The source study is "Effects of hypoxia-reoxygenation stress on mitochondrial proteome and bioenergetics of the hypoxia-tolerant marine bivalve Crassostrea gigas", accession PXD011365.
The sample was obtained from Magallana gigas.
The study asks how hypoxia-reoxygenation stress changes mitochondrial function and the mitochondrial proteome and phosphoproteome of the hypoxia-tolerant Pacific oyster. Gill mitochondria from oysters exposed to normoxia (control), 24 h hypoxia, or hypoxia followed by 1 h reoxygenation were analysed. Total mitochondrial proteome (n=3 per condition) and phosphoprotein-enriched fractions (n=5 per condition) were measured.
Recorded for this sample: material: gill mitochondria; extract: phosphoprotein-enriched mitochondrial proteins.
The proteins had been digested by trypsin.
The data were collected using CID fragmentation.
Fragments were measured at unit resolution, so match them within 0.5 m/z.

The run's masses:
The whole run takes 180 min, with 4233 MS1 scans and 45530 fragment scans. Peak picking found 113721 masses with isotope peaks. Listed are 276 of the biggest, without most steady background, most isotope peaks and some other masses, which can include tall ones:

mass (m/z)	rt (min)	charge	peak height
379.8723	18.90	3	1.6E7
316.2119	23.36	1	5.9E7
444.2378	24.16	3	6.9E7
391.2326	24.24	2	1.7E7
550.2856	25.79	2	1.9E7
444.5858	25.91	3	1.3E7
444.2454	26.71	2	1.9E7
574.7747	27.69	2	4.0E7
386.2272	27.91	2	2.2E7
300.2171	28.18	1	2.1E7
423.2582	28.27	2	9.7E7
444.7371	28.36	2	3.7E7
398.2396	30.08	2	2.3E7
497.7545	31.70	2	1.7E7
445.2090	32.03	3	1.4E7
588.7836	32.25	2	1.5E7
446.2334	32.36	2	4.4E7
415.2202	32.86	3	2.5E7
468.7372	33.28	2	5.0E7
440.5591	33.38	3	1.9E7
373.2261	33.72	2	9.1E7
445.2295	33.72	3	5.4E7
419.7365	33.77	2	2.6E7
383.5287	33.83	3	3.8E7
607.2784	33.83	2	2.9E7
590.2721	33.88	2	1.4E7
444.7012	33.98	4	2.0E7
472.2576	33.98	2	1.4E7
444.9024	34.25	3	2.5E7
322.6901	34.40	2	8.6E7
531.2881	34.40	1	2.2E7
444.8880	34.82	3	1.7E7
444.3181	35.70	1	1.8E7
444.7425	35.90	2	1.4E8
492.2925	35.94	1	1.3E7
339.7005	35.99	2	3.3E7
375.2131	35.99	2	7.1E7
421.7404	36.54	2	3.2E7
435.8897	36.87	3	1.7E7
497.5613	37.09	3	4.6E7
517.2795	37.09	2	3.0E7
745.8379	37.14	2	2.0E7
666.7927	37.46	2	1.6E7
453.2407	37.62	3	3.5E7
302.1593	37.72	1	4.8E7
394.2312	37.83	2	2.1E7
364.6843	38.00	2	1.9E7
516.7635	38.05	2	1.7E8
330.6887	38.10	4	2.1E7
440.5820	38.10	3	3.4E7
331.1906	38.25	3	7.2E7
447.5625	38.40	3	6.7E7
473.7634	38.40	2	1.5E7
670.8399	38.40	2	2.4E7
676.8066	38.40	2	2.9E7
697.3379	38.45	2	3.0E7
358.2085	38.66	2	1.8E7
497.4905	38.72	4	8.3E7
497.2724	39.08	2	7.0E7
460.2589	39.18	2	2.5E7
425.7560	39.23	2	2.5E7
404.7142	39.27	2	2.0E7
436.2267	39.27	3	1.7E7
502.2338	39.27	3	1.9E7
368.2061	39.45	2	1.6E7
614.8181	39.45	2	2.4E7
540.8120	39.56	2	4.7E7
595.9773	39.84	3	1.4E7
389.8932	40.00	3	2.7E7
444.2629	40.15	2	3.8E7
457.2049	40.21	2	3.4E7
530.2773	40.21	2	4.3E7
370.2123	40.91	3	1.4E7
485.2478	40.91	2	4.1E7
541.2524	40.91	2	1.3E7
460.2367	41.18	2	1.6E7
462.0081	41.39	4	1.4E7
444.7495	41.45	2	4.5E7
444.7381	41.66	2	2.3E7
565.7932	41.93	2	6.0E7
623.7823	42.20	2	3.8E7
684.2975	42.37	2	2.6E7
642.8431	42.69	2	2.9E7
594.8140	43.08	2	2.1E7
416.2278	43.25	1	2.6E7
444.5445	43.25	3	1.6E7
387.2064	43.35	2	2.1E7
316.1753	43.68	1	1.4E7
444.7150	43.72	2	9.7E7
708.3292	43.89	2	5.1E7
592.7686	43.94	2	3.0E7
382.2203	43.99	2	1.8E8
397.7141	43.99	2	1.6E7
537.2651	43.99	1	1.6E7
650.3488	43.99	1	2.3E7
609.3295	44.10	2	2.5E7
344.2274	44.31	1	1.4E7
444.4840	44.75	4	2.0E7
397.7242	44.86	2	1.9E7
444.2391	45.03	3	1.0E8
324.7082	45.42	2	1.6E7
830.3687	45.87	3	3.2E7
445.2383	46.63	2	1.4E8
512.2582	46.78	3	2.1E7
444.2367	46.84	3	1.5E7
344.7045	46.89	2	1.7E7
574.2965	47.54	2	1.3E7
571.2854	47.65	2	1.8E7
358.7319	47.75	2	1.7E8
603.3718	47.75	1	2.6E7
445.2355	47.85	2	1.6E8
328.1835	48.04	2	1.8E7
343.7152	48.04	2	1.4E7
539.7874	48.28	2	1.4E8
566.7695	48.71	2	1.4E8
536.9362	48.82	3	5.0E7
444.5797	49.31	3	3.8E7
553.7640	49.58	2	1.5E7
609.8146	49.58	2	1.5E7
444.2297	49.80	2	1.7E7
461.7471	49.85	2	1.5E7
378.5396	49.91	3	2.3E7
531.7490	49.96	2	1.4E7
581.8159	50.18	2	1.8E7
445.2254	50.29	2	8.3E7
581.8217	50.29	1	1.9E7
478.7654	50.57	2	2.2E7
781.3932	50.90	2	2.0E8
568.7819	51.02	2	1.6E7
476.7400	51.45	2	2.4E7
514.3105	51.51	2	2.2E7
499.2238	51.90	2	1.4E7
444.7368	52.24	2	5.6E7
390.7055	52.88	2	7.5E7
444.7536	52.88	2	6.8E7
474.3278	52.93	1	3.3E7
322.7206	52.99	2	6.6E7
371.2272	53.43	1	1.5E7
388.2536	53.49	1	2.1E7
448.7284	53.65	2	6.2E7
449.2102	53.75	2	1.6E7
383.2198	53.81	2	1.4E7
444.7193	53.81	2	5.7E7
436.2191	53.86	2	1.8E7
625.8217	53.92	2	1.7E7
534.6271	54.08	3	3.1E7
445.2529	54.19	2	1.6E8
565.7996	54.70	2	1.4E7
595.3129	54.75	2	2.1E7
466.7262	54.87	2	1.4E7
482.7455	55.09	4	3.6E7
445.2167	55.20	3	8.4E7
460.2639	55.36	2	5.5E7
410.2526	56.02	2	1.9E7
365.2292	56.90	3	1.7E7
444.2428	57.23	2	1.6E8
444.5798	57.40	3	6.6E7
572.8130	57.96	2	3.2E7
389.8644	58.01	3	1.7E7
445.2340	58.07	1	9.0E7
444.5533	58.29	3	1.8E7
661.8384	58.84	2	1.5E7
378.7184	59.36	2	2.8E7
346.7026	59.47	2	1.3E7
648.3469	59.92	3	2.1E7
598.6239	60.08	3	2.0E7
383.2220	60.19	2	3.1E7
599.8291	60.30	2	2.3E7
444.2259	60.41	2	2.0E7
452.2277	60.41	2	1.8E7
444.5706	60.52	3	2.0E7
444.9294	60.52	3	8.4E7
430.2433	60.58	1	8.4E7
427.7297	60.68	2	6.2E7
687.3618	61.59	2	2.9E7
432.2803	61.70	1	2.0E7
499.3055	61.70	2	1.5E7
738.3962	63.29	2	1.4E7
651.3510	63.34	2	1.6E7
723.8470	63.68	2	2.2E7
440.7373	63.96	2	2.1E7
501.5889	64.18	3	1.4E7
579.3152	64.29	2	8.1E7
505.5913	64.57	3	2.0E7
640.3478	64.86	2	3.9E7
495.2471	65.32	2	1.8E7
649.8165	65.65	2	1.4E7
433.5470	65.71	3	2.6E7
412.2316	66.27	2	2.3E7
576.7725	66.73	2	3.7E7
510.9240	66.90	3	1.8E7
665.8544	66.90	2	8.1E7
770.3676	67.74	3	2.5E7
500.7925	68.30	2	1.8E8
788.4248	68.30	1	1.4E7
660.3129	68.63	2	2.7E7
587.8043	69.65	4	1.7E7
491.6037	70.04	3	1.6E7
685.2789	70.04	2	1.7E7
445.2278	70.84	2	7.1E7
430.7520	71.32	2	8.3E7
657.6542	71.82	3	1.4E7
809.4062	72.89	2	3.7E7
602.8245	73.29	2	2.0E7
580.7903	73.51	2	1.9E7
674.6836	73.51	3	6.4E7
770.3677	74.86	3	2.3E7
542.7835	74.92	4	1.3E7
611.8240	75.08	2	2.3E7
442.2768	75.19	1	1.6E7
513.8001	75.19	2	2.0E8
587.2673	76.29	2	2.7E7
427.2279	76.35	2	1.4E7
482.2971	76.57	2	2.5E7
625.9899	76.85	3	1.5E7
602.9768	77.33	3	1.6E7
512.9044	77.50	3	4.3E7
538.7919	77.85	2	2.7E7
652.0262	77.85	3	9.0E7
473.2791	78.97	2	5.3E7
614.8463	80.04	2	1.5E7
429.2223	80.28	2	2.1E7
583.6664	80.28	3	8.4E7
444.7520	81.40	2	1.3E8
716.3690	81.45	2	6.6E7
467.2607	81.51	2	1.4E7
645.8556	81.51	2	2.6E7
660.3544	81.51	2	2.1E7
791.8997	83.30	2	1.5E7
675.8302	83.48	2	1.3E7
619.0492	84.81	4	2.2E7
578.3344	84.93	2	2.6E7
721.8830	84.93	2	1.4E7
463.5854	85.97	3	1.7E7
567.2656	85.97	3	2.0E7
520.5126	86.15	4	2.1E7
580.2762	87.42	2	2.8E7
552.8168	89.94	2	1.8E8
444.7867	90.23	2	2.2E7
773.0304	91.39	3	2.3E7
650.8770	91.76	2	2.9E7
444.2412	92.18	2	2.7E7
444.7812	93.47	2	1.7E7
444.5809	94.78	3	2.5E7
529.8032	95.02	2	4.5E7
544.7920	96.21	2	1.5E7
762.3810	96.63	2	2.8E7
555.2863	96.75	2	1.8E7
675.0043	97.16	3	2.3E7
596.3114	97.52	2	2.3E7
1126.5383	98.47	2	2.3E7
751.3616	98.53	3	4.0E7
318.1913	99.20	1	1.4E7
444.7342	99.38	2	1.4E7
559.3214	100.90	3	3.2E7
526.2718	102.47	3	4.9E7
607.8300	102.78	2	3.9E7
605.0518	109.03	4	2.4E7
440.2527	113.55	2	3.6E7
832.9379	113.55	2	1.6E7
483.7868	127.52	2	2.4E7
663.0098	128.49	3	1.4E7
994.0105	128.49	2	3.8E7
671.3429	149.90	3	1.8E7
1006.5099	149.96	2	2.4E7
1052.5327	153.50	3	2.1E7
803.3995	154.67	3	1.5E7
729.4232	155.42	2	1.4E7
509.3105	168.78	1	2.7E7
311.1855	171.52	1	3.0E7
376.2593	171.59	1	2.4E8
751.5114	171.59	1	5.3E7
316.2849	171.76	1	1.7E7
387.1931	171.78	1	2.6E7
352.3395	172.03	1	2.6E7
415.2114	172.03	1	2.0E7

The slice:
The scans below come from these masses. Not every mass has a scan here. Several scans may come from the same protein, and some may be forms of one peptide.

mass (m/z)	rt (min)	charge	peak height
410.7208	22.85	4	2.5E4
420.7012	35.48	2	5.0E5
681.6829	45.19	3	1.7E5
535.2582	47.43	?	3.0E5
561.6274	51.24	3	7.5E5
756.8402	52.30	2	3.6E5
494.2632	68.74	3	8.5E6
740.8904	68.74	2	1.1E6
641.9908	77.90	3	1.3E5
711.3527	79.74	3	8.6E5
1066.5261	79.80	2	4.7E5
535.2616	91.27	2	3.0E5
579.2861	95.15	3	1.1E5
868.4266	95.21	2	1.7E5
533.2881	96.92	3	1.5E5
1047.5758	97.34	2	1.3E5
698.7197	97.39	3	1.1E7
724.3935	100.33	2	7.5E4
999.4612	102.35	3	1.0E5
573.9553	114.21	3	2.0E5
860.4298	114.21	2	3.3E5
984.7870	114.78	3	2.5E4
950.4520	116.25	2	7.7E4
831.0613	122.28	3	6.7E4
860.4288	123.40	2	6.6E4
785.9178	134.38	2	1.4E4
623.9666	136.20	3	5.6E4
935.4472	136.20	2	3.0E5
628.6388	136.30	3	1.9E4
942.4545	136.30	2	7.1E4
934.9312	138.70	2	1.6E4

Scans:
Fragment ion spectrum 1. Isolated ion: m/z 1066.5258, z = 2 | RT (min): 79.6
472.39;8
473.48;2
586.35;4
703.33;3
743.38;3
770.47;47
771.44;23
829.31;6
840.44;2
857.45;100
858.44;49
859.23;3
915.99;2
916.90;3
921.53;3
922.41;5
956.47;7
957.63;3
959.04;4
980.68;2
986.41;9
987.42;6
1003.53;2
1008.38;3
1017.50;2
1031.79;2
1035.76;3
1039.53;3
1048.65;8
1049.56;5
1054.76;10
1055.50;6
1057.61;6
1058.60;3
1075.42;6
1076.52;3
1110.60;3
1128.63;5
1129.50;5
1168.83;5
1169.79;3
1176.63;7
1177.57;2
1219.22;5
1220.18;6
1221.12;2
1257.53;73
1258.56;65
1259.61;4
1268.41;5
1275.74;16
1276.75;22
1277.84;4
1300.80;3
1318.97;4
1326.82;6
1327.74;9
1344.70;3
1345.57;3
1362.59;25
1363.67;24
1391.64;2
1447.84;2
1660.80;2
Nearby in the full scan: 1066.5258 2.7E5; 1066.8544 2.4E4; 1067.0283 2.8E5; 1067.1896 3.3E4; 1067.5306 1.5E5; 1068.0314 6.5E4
Best candidate: [Acetyl]-ASSASTGVETAATVSPSNPSLR
Assignment confidence: 90%
Close rivals: n/a
Protein: Putative sodium/potassium-transporting ATPase subunit beta-2 (CGI_10028508, K1R7J6, Magallana gigas)
Peak assignments: 472.39 = y4, 473.48 = y4 isotope, 703.33 = b8, 770.47 = y7, 771.44 = y7 isotope, 840.44 = y8-17, 857.45 = y8, 858.44 = y8 isotope, 956.47 = y9, 957.63 = y9 isotope, 986.41 = b11-18, 987.42 = b11-18 isotope, 1039.53 = y10-18, 1075.42 = b12, 1076.52 = b12 isotope, 1110.60 = y11-18, 1128.63 = y11, 1176.63 = b13, 1177.57 = b13 isotope, 1257.53 = b14-18, 1258.56 = b14-18 isotope, 1275.74 = b14, 1300.80 = y13, 1344.70 = b15-18, 1345.57 = b15-18 isotope, 1362.59 = b15, 1363.67 = b15 isotope, 1660.80 = b18

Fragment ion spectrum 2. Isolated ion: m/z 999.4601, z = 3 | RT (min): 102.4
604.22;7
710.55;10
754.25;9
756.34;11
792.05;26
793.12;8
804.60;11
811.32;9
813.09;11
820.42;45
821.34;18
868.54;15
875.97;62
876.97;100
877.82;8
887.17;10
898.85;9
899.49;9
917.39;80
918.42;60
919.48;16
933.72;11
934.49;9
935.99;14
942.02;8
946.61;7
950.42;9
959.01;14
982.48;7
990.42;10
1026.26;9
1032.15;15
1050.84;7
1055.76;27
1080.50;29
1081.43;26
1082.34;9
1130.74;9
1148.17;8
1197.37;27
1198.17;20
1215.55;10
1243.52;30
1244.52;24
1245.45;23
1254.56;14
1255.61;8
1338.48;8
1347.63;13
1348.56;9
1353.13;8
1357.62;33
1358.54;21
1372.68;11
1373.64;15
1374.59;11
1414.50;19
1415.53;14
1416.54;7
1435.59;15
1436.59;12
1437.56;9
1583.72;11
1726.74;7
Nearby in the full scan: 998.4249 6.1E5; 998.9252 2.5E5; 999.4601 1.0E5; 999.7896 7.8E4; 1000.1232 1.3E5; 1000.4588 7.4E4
Best candidate: C[Carbamidomethyl]E[Methyl]GENPADKDNIGPIEYYPQGGFHFK
Assignment confidence: 60%
Close rivals: C[Carbamidomethyl]EGE[Methyl]NPADKDNIGPIEYYPQGGFHFK (25%)
Localization is not certain.
Protein: Putative sodium/potassium-transporting ATPase subunit beta-2 (CGI_10028508, K1R7J6, Magallana gigas)
Peak assignments for the first candidate: 604.22 = b5, 754.25 = b7-18, 756.34 = b14^2+, 792.05 = y13^2+, 813.09 = b15^2+, 820.42 = y7, 821.34 = y7 isotope, 876.97 = y15^2+, 887.17 = b8, 899.49 = y8-18, 917.39 = y8, 918.42 = y8 isotope, 959.01 = b17^2+, 982.48 = y17-18^2+, 1055.76 = y18^2+, 1080.50 = y9, 1197.37 = y21^2+, 1243.52 = y10, 1254.56 = y22^2+, 1347.63 = y24^2+, 1357.62 = b12, 1358.54 = b12 isotope, 1372.68 = y11, 1414.50 = b13, 1415.53 = b13 isotope

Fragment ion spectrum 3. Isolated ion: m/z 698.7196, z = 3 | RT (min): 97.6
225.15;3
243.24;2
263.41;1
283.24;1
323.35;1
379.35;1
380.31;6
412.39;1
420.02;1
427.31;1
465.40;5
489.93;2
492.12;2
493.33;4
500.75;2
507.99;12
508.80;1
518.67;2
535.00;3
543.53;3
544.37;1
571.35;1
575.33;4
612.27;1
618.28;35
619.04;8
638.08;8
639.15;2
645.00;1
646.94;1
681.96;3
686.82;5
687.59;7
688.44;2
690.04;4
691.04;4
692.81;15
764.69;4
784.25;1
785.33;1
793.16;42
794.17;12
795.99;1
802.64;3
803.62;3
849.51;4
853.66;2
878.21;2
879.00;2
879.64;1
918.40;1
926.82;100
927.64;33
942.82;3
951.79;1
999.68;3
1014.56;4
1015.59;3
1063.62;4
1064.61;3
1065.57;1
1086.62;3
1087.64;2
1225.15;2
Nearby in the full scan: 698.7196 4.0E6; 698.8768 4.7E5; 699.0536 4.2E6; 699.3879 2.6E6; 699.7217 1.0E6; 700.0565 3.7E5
Best candidate: QNPGIGFRPIPDVQSTLVR
Assignment confidence: 99%
Close rivals: n/a
Protein: Putative sodium/potassium-transporting ATPase subunit beta-2 (CGI_10028508, K1R7J6, Magallana gigas)
Peak assignments: 225.15 = b2-18, 243.24 = b2, 380.31 = b4-17, 493.33 = b5-17, 507.99 = y9^2+, 575.33 = y5, 618.28 = y17^3+, 681.96 = y12-18^2+, 691.04 = y12^2+, 692.81 = parent-18^3+, 764.69 = y13^2+, 793.16 = y14^2+, 802.64 = y7, 849.51 = y15^2+, 878.21 = y16^2+, 926.82 = y17^2+, 1014.56 = y9, 1015.59 = y9 isotope, 1063.62 = b10-17, 1064.61 = b10-17 isotope

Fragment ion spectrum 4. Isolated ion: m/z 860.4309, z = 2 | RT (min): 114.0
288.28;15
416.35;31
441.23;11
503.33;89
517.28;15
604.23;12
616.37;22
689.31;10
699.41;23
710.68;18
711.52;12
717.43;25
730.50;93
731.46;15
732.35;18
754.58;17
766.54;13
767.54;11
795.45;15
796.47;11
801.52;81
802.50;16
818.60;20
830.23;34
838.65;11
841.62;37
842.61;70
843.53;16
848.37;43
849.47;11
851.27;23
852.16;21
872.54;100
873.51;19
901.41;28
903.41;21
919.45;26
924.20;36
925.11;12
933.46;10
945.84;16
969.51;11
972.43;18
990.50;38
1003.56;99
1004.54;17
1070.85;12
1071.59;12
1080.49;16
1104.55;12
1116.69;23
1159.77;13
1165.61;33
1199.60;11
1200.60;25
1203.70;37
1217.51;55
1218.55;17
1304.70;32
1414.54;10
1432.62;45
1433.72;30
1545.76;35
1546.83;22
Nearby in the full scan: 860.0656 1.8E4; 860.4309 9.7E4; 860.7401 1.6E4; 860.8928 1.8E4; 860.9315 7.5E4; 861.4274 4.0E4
Best candidate: GLC[Carbamidomethyl]DASLMAANISQLR
Assignment confidence: 99%
Close rivals: n/a
Protein: Ninjurin-1 (A0A8W8IKK2, Magallana gigas)
Peak assignments: 288.28 = y2, 416.35 = y3, 503.33 = y4, 517.28 = b5, 604.23 = b6, 616.37 = y5, 689.31 = a7, 699.41 = b7-18, 717.43 = b7, 730.50 = y6, 731.46 = y6 isotope, 766.54 = y14-18^2+, 801.52 = y7, 802.50 = y7 isotope, 848.37 = b8, 849.47 = b8 isotope, 872.54 = y8, 873.51 = y8 isotope, 901.41 = b9-18, 919.45 = b9, 972.43 = b10-18, 990.50 = b10, 1003.56 = y9, 1004.54 = y9 isotope, 1104.55 = b11, 1116.69 = y10, 1199.60 = b12-18, 1200.60 = b12-17, 1203.70 = y11, 1217.51 = b12, 1218.55 = b12 isotope, 1304.70 = b13, 1432.62 = b14, 1433.72 = b14 isotope, 1545.76 = b15, 1546.83 = b15 isotope

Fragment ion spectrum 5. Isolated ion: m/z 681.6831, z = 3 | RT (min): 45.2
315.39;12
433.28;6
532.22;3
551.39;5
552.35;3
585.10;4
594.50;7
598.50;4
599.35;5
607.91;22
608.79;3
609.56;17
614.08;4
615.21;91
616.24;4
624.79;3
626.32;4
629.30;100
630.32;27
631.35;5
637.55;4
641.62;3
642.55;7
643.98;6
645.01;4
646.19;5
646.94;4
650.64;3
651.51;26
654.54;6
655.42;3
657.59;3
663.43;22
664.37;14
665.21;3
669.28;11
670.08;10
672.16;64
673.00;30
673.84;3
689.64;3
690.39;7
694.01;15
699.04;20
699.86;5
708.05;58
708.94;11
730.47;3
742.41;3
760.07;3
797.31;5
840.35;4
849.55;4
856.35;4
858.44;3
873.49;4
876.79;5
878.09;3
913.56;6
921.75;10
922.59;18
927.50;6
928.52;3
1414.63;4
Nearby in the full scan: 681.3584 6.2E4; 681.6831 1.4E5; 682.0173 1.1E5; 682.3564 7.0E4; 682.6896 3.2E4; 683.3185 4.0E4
Best candidate: LSPAEKTETTENIPVSGNR
Assignment confidence: 99%
Close rivals: n/a
Protein: BSD domain-containing protein 1 (CGI_10008950, K1QIZ4, Magallana gigas)
Peak assignments: 315.39 = y6^2+, 433.28 = y4, 532.22 = y5, 615.21 = y17^3+, 626.32 = b6, 629.30 = y6, 630.32 = y6 isotope, 651.51 = b12^2+, 699.04 = b13-18^2+, 708.05 = b13^2+, 742.41 = y7, 849.55 = b16^2+, 873.49 = y16^2+, 878.09 = b17^2+, 921.75 = y17^2+, 1414.63 = b13

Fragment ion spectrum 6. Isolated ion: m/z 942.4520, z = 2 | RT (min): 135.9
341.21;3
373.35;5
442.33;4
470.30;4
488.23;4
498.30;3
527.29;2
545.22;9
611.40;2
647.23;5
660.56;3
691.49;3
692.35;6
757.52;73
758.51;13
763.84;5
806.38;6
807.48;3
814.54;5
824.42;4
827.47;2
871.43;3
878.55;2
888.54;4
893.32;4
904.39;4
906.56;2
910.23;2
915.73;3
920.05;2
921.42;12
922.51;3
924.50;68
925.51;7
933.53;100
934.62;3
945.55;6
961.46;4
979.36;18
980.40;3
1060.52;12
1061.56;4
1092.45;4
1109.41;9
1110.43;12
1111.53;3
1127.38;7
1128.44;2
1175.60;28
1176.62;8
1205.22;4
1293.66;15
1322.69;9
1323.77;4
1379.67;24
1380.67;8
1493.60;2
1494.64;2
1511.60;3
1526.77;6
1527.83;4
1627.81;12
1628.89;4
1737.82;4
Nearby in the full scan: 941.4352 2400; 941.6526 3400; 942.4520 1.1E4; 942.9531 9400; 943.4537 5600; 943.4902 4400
Best candidate: QQTFGFDDGMPC[Propionamide]ILLK
Assignment confidence: 75%
Close rivals: other (25%)
Protein: Putative sodium/potassium-transporting ATPase subunit beta-2 (CGI_10028508, K1R7J6, Magallana gigas), if the peptide is right
Peak assignments: 341.21 = b3-17, 373.35 = y3, 488.23 = b4-17, 545.22 = b5-17, 660.56 = y5, 691.49 = b6-18, 692.35 = b6-17, 757.52 = y6, 758.51 = y6 isotope, 763.84 = y13^2+, 806.38 = b7-18, 814.54 = y14^2+, 824.42 = b7, 871.43 = y7-17, 878.55 = y15^2+, 888.54 = y7, 921.42 = b8-18, 933.53 = parent-18^2+, 945.55 = y8, 979.36 = b9-17, 980.40 = b9-17 isotope, 1060.52 = y9, 1061.56 = y9 isotope, 1109.41 = b10-18, 1110.43 = b10-17, 1111.53 = b10-17 isotope, 1127.38 = b10, 1128.44 = b10 isotope, 1175.60 = y10, 1176.62 = y10 isotope, 1322.69 = y11, 1323.77 = y11 isotope, 1379.67 = y12, 1380.67 = y12 isotope, 1493.60 = b13-18, 1494.64 = b13-17, 1511.60 = b13, 1526.77 = y13, 1527.83 = y13 isotope, 1627.81 = y14, 1628.89 = y14 isotope

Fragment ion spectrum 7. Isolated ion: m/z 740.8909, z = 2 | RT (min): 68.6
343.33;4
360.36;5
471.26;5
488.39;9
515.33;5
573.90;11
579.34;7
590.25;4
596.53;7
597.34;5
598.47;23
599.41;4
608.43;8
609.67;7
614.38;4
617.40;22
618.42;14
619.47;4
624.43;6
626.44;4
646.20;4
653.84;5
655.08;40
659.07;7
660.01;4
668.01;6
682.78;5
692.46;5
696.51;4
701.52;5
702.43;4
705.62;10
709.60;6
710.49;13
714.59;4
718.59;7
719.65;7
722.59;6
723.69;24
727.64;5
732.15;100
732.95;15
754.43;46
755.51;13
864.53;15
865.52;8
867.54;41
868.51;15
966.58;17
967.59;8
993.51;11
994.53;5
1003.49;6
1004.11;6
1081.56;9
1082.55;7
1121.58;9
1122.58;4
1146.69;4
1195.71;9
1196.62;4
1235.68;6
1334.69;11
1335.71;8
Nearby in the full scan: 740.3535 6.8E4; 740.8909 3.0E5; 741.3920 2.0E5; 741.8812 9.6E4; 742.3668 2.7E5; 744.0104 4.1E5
Best candidate: ATLNDVLHEQNVK
Assignment confidence: 99%
Close rivals: n/a
Protein: Radixin (CGI_10017309, K1PUJ1, Magallana gigas)
Peak assignments: 343.33 = y3-17, 360.36 = y3, 471.26 = y4-17, 488.39 = y4, 515.33 = b5, 598.47 = y10^2+, 614.38 = b6, 617.40 = y5, 655.08 = y11^2+, 705.62 = y12^2+, 710.49 = b7-17, 732.15 = parent-18^2+, 754.43 = y6, 755.51 = y6 isotope, 864.53 = b8, 865.52 = b8 isotope, 867.54 = y7, 868.51 = y7 isotope, 966.58 = y8, 967.59 = y8 isotope, 993.51 = b9, 994.53 = b9 isotope, 1081.56 = y9, 1082.55 = y9 isotope, 1121.58 = b10, 1122.58 = b10 isotope, 1195.71 = y10, 1196.62 = y10 isotope, 1235.68 = b11, 1334.69 = b12, 1335.71 = b12 isotope

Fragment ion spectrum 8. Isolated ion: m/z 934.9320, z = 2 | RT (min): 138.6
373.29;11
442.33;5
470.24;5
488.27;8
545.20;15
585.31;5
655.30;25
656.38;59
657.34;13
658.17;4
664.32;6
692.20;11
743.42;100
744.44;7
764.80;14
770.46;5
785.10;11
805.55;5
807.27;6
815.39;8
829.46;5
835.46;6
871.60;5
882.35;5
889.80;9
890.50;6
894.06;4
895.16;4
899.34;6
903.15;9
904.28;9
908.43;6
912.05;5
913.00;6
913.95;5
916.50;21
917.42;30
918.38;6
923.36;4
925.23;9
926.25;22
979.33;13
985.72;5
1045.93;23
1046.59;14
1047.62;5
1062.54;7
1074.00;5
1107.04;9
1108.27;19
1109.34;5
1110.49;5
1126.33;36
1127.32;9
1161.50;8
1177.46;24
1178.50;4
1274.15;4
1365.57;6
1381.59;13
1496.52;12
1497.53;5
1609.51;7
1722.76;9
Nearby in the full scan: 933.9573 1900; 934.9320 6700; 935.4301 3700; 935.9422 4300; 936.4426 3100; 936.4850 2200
Best candidate: [Gln->pyro-Glu]-QQTFGFDDGM[Oxidation]PC[Carbamidomethyl]ILLK
Assignment confidence: 99%
Close rivals: n/a
Protein: Putative sodium/potassium-transporting ATPase subunit beta-2 (CGI_10028508, K1R7J6, Magallana gigas)
Peak assignments: 373.29 = y3, 470.24 = b4-18, 488.27 = b4, 545.20 = b5, 664.32 = a6, 692.20 = b6, 743.42 = y6, 744.44 = y6 isotope, 764.80 = y13^2+, 807.27 = b7, 815.39 = y14^2+, 890.50 = y7, 904.28 = b8-18, 979.33 = b9, 1062.54 = y9, 1108.27 = b10-18, 1126.33 = b10, 1127.32 = b10 isotope, 1177.46 = y10, 1178.50 = y10 isotope, 1365.57 = b12-18, 1381.59 = y12, 1496.52 = b13, 1497.53 = b13 isotope, 1609.51 = b14, 1722.76 = b15

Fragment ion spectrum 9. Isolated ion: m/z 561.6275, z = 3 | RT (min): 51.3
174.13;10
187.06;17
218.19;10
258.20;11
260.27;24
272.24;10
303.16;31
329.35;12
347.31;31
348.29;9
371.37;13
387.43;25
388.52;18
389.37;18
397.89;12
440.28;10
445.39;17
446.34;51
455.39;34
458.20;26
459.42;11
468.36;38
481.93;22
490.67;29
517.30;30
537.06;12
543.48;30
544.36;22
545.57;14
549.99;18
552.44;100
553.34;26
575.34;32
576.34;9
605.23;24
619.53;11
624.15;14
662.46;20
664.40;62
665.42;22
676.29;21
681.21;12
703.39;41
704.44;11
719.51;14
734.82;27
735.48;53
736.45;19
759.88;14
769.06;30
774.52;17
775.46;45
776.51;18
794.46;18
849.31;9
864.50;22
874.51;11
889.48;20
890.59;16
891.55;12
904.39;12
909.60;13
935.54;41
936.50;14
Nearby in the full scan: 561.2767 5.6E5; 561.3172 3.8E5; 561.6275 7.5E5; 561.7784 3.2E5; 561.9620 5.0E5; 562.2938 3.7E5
Best candidate: TLAHNSGLDAQESIVK
Assignment confidence: 99%
Close rivals: n/a
Protein: T-complex protein 1 subunit zeta (CGI_10004395, K1PXN5, Magallana gigas)
Peak assignments: 187.06 = a2, 258.20 = a3, 397.89 = b8^2+, 445.39 = y8^2+, 446.34 = y4, 455.39 = b9^2+, 490.67 = b10^2+ or y14^3+, 575.34 = y5, 576.34 = y5 isotope, 619.53 = b12^2+, 624.15 = b6, 681.21 = b7, 703.39 = y6, 704.44 = y6 isotope, 719.51 = b14^2+, 734.82 = y14^2+, 769.06 = b15^2+, 774.52 = y7, 794.46 = b8, 889.48 = y8, 909.60 = b9

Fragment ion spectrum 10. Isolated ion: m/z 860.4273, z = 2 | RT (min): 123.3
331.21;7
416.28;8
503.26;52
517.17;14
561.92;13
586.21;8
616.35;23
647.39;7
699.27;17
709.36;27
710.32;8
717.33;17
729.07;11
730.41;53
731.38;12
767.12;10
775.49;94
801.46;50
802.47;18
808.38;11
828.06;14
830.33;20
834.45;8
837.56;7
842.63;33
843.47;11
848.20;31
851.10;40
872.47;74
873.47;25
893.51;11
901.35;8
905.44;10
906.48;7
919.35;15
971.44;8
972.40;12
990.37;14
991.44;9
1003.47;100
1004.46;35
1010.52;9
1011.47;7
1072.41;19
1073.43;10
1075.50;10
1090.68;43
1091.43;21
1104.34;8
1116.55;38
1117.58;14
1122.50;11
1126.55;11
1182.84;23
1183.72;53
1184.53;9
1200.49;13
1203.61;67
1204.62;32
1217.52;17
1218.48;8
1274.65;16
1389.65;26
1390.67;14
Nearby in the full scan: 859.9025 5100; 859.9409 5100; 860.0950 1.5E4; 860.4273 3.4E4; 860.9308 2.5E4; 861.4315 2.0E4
The same precursor as scan 4, but 9 min later. Shared peaks include scan 4's y4, y5, y6, y7, y8, y9, y10 and y11.
Best candidate: GLC[Carbamidomethyl]DASLMAANISQLR
Assignment confidence: 99%
Close rivals: n/a
Protein: Ninjurin-1 (A0A8W8IKK2, Magallana gigas)
Peak assignments: 331.21 = b3, 416.28 = y3, 503.26 = y4, 517.17 = b5, 586.21 = b6-18, 616.35 = y5, 699.27 = b7-18, 717.33 = b7, 730.41 = y6, 731.38 = y6 isotope, 775.49 = y14^2+, 801.46 = y7, 802.47 = y7 isotope, 830.33 = b8-18, 848.20 = b8, 851.10 = parent-18^2+, 872.47 = y8, 873.47 = y8 isotope, 901.35 = b9-18, 919.35 = b9, 972.40 = b10-18, 990.37 = b10, 991.44 = b10 isotope, 1003.47 = y9, 1004.46 = y9 isotope, 1104.34 = b11, 1116.55 = y10, 1117.58 = y10 isotope, 1200.49 = b12-17, 1203.61 = y11, 1204.62 = y11 isotope, 1217.52 = b12, 1218.48 = b12 isotope, 1274.65 = y12, 1389.65 = y13, 1390.67 = y13 isotope

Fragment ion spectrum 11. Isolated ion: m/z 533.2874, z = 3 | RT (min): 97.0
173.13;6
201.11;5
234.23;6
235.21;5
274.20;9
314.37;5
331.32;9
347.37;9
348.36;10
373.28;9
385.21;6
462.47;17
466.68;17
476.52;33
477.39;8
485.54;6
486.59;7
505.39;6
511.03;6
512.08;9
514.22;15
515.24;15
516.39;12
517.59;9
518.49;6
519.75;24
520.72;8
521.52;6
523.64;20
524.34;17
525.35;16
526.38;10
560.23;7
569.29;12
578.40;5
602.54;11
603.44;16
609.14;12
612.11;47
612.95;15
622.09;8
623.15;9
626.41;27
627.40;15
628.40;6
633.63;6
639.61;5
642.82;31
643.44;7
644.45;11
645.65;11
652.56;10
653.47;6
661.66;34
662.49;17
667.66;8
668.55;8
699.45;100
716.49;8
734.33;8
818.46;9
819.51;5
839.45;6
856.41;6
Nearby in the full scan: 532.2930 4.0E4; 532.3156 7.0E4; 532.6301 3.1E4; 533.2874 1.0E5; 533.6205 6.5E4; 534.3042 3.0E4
Best candidate: SILFVPQPFEHQR
Assignment confidence: 55%
Close rivals: other (45%)
Protein: Aminopeptidase P N-terminal domain-containing protein (A0A8W8L8E4, Magallana gigas), if the peptide is right
Peak assignments: 173.13 = a2, 201.11 = b2, 314.37 = b3, 515.24 = b9^2+, 519.75 = y8^2+, 569.29 = y4, 642.82 = y10^2+, 699.45 = y11^2+, 716.49 = y5

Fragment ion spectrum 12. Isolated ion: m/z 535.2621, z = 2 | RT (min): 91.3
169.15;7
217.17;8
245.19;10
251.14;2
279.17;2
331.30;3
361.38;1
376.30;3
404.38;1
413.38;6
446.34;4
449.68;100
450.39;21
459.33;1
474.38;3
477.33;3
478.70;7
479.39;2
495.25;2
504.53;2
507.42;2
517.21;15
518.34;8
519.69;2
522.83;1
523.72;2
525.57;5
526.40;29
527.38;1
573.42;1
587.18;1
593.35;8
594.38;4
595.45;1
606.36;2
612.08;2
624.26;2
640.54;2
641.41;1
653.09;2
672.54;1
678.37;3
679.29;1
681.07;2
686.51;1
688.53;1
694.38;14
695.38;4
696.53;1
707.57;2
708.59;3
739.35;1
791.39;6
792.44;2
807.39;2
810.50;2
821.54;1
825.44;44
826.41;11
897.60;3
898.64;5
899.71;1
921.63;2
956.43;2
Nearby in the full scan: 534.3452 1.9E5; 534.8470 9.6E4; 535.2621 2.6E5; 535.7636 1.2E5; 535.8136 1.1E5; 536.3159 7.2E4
Best candidate: LMMTFDGVR
Assignment confidence: 99%
Close rivals: n/a
Protein: Cation-independent mannose-6-phosphate receptor (CGI_10023625, K1R1I2, Magallana gigas)
Peak assignments: 217.17 = a2, 245.19 = b2, 331.30 = y3, 376.30 = b3, 413.38 = y7^2+, 446.34 = y4, 477.33 = b4, 478.70 = y8^2+, 526.40 = parent-18^2+, 593.35 = y5, 624.26 = b5, 694.38 = y6, 695.38 = y6 isotope, 825.44 = y7, 826.41 = y7 isotope

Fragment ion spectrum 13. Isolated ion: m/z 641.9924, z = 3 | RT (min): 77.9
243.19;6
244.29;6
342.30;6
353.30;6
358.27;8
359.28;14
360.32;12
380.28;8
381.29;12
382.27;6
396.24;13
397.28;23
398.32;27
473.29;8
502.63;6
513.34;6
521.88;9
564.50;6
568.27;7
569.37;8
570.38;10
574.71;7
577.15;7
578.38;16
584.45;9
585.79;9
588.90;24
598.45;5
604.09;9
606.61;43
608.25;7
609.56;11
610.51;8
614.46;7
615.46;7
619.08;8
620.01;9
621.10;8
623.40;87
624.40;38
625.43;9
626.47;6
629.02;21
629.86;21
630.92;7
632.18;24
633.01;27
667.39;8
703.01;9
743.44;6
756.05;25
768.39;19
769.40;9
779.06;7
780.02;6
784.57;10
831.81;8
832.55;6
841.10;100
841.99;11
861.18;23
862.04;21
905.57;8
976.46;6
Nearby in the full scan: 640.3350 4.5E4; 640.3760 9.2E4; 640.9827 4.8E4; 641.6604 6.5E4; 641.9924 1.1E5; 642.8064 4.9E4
Best candidate: LEGLSKDPSDITVEEYK with an M+1 precursor
Assignment confidence: 99%
Close rivals: n/a
Protein: Aminopeptidase P N-terminal domain-containing protein (A0A8W8L8E4, Magallana gigas)
Peak assignments: 243.19 = b2, 521.88 = b10^2+, 568.27 = y4, 569.37 = b11-18^2+, 578.38 = b11^2+, 604.09 = y16^3+, 620.01 = b12-18^2+, 629.02 = b12^2+, 667.39 = y5, 743.44 = b7, 756.05 = y13^2+, 768.39 = y6, 769.40 = y6 isotope, 841.10 = y15^2+, 905.57 = y16^2+

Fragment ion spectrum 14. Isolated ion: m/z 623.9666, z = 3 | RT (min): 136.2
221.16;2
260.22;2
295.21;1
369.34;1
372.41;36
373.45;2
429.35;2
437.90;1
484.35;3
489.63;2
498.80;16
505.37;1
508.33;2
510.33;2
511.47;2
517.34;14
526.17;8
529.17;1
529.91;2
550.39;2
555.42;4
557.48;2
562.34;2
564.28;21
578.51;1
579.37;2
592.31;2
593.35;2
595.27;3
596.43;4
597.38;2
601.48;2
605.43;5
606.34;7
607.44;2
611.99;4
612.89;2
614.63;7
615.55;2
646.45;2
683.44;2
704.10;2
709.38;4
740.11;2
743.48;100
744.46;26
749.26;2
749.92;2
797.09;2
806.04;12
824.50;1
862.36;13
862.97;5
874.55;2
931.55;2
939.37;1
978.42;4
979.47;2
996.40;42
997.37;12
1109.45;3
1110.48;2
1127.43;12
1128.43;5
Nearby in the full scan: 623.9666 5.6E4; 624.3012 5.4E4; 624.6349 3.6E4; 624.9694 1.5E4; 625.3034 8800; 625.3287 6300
Best candidate: QQTFGFDDGMPC[Carbamidomethyl]ILLK
Assignment confidence: 99%
Close rivals: n/a
Protein: Putative sodium/potassium-transporting ATPase subunit beta-2 (CGI_10028508, K1R7J6, Magallana gigas)
Peak assignments: 260.22 = y2, 372.41 = y6^2+, 498.80 = b9^2+, 555.42 = b10-18^2+, 564.28 = b10^2+, 709.38 = b6, 743.48 = y6, 744.46 = y6 isotope, 749.26 = b13^2+, 797.09 = b14-18^2+, 806.04 = b14^2+, 862.36 = b15^2+, 931.55 = y8, 978.42 = b9-18, 979.47 = b9-18 isotope, 996.40 = b9, 997.37 = b9 isotope, 1109.45 = b10-18, 1110.48 = b10-18 isotope, 1127.43 = b10, 1128.43 = b10 isotope

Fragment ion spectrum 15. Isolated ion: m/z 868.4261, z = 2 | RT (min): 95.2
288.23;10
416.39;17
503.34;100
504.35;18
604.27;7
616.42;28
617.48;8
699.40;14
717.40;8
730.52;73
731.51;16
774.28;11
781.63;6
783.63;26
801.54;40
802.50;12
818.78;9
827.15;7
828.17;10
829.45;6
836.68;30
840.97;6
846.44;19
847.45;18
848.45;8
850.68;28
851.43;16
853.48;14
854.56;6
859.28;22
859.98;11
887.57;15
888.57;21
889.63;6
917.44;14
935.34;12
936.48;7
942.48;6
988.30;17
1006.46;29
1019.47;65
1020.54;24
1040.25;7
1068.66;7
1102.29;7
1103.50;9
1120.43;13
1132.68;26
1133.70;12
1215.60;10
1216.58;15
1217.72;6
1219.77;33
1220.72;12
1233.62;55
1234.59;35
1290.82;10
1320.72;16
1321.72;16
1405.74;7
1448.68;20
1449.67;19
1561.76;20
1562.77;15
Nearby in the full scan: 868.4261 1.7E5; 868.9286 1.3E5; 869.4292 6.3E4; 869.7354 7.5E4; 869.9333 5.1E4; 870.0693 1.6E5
Against scan 4, the neutral mass is about 15.99 Da heavier. Recurring here: scan 4's b6, b7, y2, y3, y4, y5, y6 and y7. Moved by the same mass: that scan's b9 to 935.34, b10 to 1006.46, b11 to 1120.43, b12 to 1233.62, b13 to 1320.72.
Best candidate: GLC[Carbamidomethyl]DASLM[Oxidation]AANISQLR
Assignment confidence: 99%
Close rivals: n/a
Protein: Ninjurin-1 (A0A8W8IKK2, Magallana gigas)
Peak assignments: 288.23 = y2, 416.39 = y3, 503.34 = y4, 504.35 = y4 isotope, 604.27 = b6, 616.42 = y5, 617.48 = y5 isotope, 699.40 = b7-18, 717.40 = b7, 730.52 = y6, 731.51 = y6 isotope, 783.63 = y14^2+, 801.54 = y7, 802.50 = y7 isotope, 846.44 = b8-18, 859.28 = parent-18^2+, 917.44 = b9-18, 935.34 = b9, 936.48 = b9 isotope, 1006.46 = b10, 1019.47 = y9, 1020.54 = y9 isotope, 1103.50 = b11-17, 1120.43 = b11, 1132.68 = y10, 1133.70 = y10 isotope, 1215.60 = b12-18, 1216.58 = b12-17, 1217.72 = b12-17 isotope, 1219.77 = y11, 1220.72 = y11 isotope, 1233.62 = b12, 1234.59 = b12 isotope, 1290.82 = y12, 1320.72 = b13, 1321.72 = b13 isotope, 1405.74 = y13, 1448.68 = b14, 1449.67 = b14 isotope, 1561.76 = b15, 1562.77 = b15 isotope

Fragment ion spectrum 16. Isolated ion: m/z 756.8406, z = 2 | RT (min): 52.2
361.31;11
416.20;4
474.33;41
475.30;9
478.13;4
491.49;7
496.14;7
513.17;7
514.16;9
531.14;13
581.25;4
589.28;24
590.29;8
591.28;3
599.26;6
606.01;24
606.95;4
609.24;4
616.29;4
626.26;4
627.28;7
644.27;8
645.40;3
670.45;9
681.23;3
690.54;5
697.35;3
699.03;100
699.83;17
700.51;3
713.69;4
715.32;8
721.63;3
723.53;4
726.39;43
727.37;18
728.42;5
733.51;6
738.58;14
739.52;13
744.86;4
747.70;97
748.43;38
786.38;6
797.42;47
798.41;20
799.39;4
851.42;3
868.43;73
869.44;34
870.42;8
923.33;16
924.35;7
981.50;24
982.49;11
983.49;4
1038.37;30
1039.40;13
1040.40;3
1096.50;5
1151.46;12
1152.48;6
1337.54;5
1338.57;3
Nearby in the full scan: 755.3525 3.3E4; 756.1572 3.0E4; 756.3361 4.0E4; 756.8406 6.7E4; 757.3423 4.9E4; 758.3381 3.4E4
Best candidate: no peptide assigned

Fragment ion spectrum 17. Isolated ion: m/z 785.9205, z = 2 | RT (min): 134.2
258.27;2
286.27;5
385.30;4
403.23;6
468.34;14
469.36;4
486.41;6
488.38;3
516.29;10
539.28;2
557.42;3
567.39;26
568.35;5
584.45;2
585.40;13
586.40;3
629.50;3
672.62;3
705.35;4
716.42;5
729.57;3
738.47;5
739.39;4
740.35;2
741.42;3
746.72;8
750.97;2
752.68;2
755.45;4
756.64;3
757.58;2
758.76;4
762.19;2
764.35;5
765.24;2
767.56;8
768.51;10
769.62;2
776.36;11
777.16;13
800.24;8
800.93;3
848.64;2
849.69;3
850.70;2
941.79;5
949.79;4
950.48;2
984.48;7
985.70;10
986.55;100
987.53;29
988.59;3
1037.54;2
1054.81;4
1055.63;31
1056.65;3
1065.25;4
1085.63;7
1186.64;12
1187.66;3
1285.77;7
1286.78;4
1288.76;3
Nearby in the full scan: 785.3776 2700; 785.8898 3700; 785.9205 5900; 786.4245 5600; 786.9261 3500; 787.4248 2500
Best candidate: unassigned

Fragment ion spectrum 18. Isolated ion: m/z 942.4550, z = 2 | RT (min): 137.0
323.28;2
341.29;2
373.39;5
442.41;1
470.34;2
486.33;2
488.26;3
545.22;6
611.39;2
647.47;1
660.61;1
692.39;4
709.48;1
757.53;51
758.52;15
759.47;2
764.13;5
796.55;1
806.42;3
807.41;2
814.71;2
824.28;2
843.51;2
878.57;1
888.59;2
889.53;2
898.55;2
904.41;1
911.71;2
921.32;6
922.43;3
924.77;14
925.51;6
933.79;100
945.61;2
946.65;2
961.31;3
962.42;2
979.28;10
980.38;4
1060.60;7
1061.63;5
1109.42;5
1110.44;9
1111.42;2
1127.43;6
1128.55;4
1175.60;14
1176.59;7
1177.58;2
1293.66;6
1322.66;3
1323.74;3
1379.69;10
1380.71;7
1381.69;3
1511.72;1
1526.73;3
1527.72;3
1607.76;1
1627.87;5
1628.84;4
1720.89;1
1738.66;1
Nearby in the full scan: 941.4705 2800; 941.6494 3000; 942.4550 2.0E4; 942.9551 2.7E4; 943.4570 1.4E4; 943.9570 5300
Best candidate: QQTFGFDDGMPC[Propionamide]ILLK
Assignment confidence: 90%
Close rivals: n/a
Protein: Putative sodium/potassium-transporting ATPase subunit beta-2 (CGI_10028508, K1R7J6, Magallana gigas)
Peak assignments: 341.29 = b3-17, 373.39 = y3, 488.26 = b4-17, 545.22 = b5-17, 692.39 = b6-17, 757.53 = y6, 758.52 = y6 isotope, 764.13 = y13^2+, 806.42 = b7-18, 888.59 = y7, 921.32 = b8-18, 933.79 = parent-18^2+, 979.28 = b9-17, 980.38 = b9-17 isotope, 1060.60 = y9, 1061.63 = y9 isotope, 1109.42 = b10-18, 1110.44 = b10-17, 1111.42 = b10-17 isotope, 1127.43 = b10, 1128.55 = b10 isotope, 1175.60 = y10, 1176.59 = y10 isotope, 1322.66 = y11, 1323.74 = y11 isotope, 1379.69 = y12, 1511.72 = b13, 1526.73 = y13, 1607.76 = b14-17, 1627.87 = y14, 1628.84 = y14 isotope

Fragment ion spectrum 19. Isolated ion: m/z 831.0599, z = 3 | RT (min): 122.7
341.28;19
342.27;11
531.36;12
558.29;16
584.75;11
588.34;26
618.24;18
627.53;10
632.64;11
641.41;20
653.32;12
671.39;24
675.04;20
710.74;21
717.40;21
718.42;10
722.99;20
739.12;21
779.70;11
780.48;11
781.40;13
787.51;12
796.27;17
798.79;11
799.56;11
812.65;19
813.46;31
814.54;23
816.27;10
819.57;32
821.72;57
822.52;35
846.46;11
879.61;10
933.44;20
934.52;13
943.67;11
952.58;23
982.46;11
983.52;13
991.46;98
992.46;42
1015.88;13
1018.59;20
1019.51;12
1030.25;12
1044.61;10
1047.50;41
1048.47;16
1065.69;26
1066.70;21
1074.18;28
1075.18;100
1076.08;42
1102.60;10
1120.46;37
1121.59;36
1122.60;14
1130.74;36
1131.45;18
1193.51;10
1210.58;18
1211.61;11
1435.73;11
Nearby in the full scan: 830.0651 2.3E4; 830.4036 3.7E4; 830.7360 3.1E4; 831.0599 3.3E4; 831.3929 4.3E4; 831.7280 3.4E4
Best candidate: QRVNDFC[Carbamidomethyl]TFLYNSEEGSVLGR
Assignment confidence: 99%
Close rivals: n/a
Protein: Putative sodium/potassium-transporting ATPase subunit beta-2 (CGI_10028508, K1R7J6, Magallana gigas)
Peak assignments: 531.36 = y5, 584.75 = b9^2+, 588.34 = y6, 641.41 = b10^2+, 717.40 = y7, 718.42 = y7 isotope, 722.99 = b11^2+, 779.70 = b12^2+, 846.46 = y8, 933.44 = y9, 934.52 = y9 isotope, 952.58 = b15^2+, 1047.50 = y10, 1048.47 = y10 isotope, 1074.18 = b18^2+, 1130.74 = b19^2+, 1210.58 = y11, 1211.61 = y11 isotope

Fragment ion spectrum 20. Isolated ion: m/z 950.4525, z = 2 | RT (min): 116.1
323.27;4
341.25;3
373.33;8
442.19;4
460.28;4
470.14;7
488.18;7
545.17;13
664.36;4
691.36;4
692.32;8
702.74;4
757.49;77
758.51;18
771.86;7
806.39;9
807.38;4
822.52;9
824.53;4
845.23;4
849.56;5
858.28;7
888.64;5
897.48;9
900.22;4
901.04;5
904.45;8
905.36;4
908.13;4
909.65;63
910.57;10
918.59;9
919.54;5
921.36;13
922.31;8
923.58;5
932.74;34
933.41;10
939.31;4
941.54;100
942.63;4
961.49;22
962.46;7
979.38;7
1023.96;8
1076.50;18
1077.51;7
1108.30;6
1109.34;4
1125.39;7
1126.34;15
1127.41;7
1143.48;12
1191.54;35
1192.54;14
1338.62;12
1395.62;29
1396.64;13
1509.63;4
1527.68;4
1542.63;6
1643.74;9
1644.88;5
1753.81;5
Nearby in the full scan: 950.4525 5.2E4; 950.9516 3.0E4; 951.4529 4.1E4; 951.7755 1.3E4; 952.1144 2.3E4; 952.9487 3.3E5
Against scan 18, this peptide measures about 15.99 Da heavier. The peaks in common include that scan's y3 and y6. Shifted by that mass: scan 18's b10 to 1143.48, b13 to 1527.68, y7 to 904.45, y9 to 1076.50, y10 to 1191.54.
Best candidate: QQTFGFDDGM[Oxidation]PC[Propionamide]ILLK
Assignment confidence: 70%
Close rivals: other (30%)
Protein: Putative sodium/potassium-transporting ATPase subunit beta-2 (CGI_10028508, K1R7J6, Magallana gigas), if the peptide is right
Peak assignments: 341.25 = b3-17, 373.33 = y3, 488.18 = b4-17, 545.17 = b5-17, 691.36 = b6-18, 692.32 = b6-17, 757.49 = y6, 758.51 = y6 isotope, 771.86 = y13^2+, 806.39 = b7-18, 822.52 = y14^2+, 904.45 = y7, 905.36 = y7 isotope, 921.36 = b8-18, 939.31 = b8, 941.54 = parent-18^2+, 961.49 = y8, 962.46 = y8 isotope, 979.38 = b9-17, 1076.50 = y9, 1077.51 = y9 isotope, 1125.39 = b10-18, 1126.34 = b10-17, 1127.41 = b10-17 isotope, 1143.48 = b10, 1191.54 = y10, 1192.54 = y10 isotope, 1338.62 = y11, 1395.62 = y12, 1396.64 = y12 isotope, 1509.63 = b13-18, 1527.68 = b13, 1542.63 = y13, 1643.74 = y14, 1644.88 = y14 isotope

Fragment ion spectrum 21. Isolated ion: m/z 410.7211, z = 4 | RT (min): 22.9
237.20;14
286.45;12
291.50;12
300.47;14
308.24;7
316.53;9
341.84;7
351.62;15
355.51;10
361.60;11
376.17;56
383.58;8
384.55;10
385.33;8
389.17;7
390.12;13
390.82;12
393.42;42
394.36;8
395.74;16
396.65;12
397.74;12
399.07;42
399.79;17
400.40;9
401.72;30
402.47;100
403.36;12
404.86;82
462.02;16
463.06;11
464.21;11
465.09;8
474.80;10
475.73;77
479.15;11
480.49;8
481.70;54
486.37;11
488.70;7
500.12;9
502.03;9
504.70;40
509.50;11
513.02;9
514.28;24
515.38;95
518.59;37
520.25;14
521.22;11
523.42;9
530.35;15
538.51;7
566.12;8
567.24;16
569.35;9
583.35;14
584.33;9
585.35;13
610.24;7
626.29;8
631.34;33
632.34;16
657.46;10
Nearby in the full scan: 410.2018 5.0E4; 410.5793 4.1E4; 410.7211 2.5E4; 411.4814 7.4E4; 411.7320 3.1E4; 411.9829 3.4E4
Best candidate: unassigned

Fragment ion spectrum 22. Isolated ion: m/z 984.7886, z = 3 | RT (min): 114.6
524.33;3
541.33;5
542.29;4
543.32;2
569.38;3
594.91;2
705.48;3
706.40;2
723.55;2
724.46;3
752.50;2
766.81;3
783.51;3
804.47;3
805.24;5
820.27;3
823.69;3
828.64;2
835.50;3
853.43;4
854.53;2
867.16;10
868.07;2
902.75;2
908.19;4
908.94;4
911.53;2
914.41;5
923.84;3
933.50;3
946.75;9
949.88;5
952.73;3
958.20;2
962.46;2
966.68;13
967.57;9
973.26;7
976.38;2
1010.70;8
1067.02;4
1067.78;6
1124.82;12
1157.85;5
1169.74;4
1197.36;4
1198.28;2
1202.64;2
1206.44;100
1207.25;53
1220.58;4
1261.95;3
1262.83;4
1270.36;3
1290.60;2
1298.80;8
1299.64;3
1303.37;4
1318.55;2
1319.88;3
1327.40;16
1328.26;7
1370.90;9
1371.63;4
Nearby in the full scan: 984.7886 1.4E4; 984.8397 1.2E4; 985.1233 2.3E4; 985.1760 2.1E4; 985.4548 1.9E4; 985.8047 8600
Best candidate: DPSGGQYDLSSLSLNDDNYQTIDHVAK
Assignment confidence: 99%
Close rivals: n/a
Protein: Cation-independent mannose-6-phosphate receptor (CGI_10023625, K1R1I2, Magallana gigas)
Peak assignments: 569.38 = y5, 766.81 = y13^2+, 783.51 = y7, 820.27 = b8, 867.16 = y15^2+, 911.53 = y8, 933.50 = b9, 946.75 = y26^3+, 966.68 = y17^2+, 1067.02 = y19^2+, 1124.82 = y20^2+, 1206.44 = y21^2+, 1220.58 = b12, 1298.80 = y23^2+, 1327.40 = y24^2+, 1370.90 = y25^2+

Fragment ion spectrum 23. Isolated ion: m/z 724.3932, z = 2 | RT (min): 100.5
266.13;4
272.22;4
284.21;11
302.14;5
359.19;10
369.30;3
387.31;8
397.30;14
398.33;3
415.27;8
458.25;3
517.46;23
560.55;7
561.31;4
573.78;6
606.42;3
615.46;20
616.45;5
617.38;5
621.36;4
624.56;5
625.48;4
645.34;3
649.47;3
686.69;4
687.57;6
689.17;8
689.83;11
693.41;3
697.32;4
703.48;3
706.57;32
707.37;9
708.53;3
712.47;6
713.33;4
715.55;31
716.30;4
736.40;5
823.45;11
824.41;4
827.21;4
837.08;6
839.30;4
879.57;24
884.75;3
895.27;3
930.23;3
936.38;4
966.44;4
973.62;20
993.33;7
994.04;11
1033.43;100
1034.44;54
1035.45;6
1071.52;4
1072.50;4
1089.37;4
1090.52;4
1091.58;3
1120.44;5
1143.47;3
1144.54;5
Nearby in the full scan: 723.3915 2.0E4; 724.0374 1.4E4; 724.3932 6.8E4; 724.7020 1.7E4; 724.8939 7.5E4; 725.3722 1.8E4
Best candidate: LSTLPLSDYVSPR
Assignment confidence: 99%
Close rivals: n/a
Protein: Uncharacterized protein (A0A8W8NBV4, Magallana gigas)
Peak assignments: 272.22 = y2, 284.21 = b3-18, 302.14 = b3, 359.19 = y3, 387.31 = a4, 397.30 = b4-18, 398.33 = b4-18 isotope, 415.27 = b4, 458.25 = y4, 517.46 = y9^2+, 573.78 = y10^2+, 615.46 = y11-18^2+, 621.36 = y5, 712.47 = b7, 715.55 = parent-18^2+, 736.40 = y6, 823.45 = y7, 824.41 = y7 isotope, 1033.43 = y9, 1034.44 = y9 isotope, 1071.52 = b10-18

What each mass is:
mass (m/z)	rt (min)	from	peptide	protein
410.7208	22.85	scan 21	no label	-
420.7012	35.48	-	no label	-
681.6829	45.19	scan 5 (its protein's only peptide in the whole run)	LSPAEKTETTENIPVSGNR	BSD domain-containing protein 1 (K1QIZ4) (rests on one peptide)
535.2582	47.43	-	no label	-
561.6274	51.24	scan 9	TLAHNSGLDAQESIVK	T-complex protein 1 subunit zeta (K1PXN5)
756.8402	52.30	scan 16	no label	-
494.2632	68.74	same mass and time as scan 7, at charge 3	ATLNDVLHEQNVK	Radixin (K1PUJ1)
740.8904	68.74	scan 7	ATLNDVLHEQNVK	Radixin (K1PUJ1)
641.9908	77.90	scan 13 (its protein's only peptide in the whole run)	LEGLSKDPSDITVEEYK with an M+1 precursor	Aminopeptidase P N-terminal domain-containing protein (A0A8W8L8E4) (rests on one peptide)
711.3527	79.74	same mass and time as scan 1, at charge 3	[Acetyl]-ASSASTGVETAATVSPSNPSLR	Putative sodium/potassium-transporting ATPase subunit beta-2 (K1R7J6)
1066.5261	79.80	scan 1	[Acetyl]-ASSASTGVETAATVSPSNPSLR	Putative sodium/potassium-transporting ATPase subunit beta-2 (K1R7J6)
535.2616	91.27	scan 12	LMMTFDGVR	Cation-independent mannose-6-phosphate receptor (K1R1I2)
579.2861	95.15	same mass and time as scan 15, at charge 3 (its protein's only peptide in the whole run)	GLC[Carbamidomethyl]DASLM[Oxidation]AANISQLR	Ninjurin-1 (A0A8W8IKK2) (rests on one peptide)
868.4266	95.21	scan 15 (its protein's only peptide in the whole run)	GLC[Carbamidomethyl]DASLM[Oxidation]AANISQLR	Ninjurin-1 (A0A8W8IKK2) (rests on one peptide)
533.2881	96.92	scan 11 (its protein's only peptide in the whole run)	SILFVPQPFEHQR (uncertain)	Aminopeptidase P N-terminal domain-containing protein (A0A8W8L8E4), if the peptide is right (rests on one peptide)
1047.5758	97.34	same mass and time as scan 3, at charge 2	QNPGIGFRPIPDVQSTLVR	Putative sodium/potassium-transporting ATPase subunit beta-2 (K1R7J6)
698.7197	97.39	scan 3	QNPGIGFRPIPDVQSTLVR	Putative sodium/potassium-transporting ATPase subunit beta-2 (K1R7J6)
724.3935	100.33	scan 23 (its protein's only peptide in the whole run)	LSTLPLSDYVSPR	Uncharacterized protein (A0A8W8NBV4) (rests on one peptide)
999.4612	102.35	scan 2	C[Carbamidomethyl]E[Methyl]GENPADKDNIGPIEYYPQGGFHFK (site uncertain)	Putative sodium/potassium-transporting ATPase subunit beta-2 (K1R7J6)
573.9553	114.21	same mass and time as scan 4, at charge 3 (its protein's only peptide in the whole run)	GLC[Carbamidomethyl]DASLMAANISQLR	Ninjurin-1 (A0A8W8IKK2) (rests on one peptide)
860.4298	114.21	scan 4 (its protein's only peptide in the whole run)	GLC[Carbamidomethyl]DASLMAANISQLR	Ninjurin-1 (A0A8W8IKK2) (rests on one peptide)
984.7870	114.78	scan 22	DPSGGQYDLSSLSLNDDNYQTIDHVAK	Cation-independent mannose-6-phosphate receptor (K1R1I2)
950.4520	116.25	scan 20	QQTFGFDDGM[Oxidation]PC[Propionamide]ILLK (uncertain)	Putative sodium/potassium-transporting ATPase subunit beta-2 (K1R7J6), if the peptide is right
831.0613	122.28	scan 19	QRVNDFC[Carbamidomethyl]TFLYNSEEGSVLGR	Putative sodium/potassium-transporting ATPase subunit beta-2 (K1R7J6)
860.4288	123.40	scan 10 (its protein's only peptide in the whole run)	GLC[Carbamidomethyl]DASLMAANISQLR	Ninjurin-1 (A0A8W8IKK2) (rests on one peptide)
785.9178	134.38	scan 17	no label	-
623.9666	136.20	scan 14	QQTFGFDDGMPC[Carbamidomethyl]ILLK	Putative sodium/potassium-transporting ATPase subunit beta-2 (K1R7J6)
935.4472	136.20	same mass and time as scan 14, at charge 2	QQTFGFDDGMPC[Carbamidomethyl]ILLK	Putative sodium/potassium-transporting ATPase subunit beta-2 (K1R7J6)
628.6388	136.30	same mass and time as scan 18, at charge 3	QQTFGFDDGMPC[Propionamide]ILLK	Putative sodium/potassium-transporting ATPase subunit beta-2 (K1R7J6)
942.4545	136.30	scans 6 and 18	QQTFGFDDGMPC[Propionamide]ILLK	Putative sodium/potassium-transporting ATPase subunit beta-2 (K1R7J6)
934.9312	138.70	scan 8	[Gln->pyro-Glu]-QQTFGFDDGM[Oxidation]PC[Carbamidomethyl]ILLK	Putative sodium/potassium-transporting ATPase subunit beta-2 (K1R7J6)

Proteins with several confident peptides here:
- Scans 1, 2, 3, 8, 14, 18 and 19: 5 peptides of Putative sodium/potassium-transporting ATPase subunit beta-2 (CGI_10028508, K1R7J6, Magallana gigas). These scans cover residues 2-44, 94-112, 182-197 and 231-256 of its 313 residues. Scans 6 and 20 may belong here too.
- Scans 12 and 22: 2 peptides of Cation-independent mannose-6-phosphate receptor (CGI_10023625, K1R1I2, Magallana gigas). These scans cover residues 996-1004 and 1355-1381 of its 2378 residues.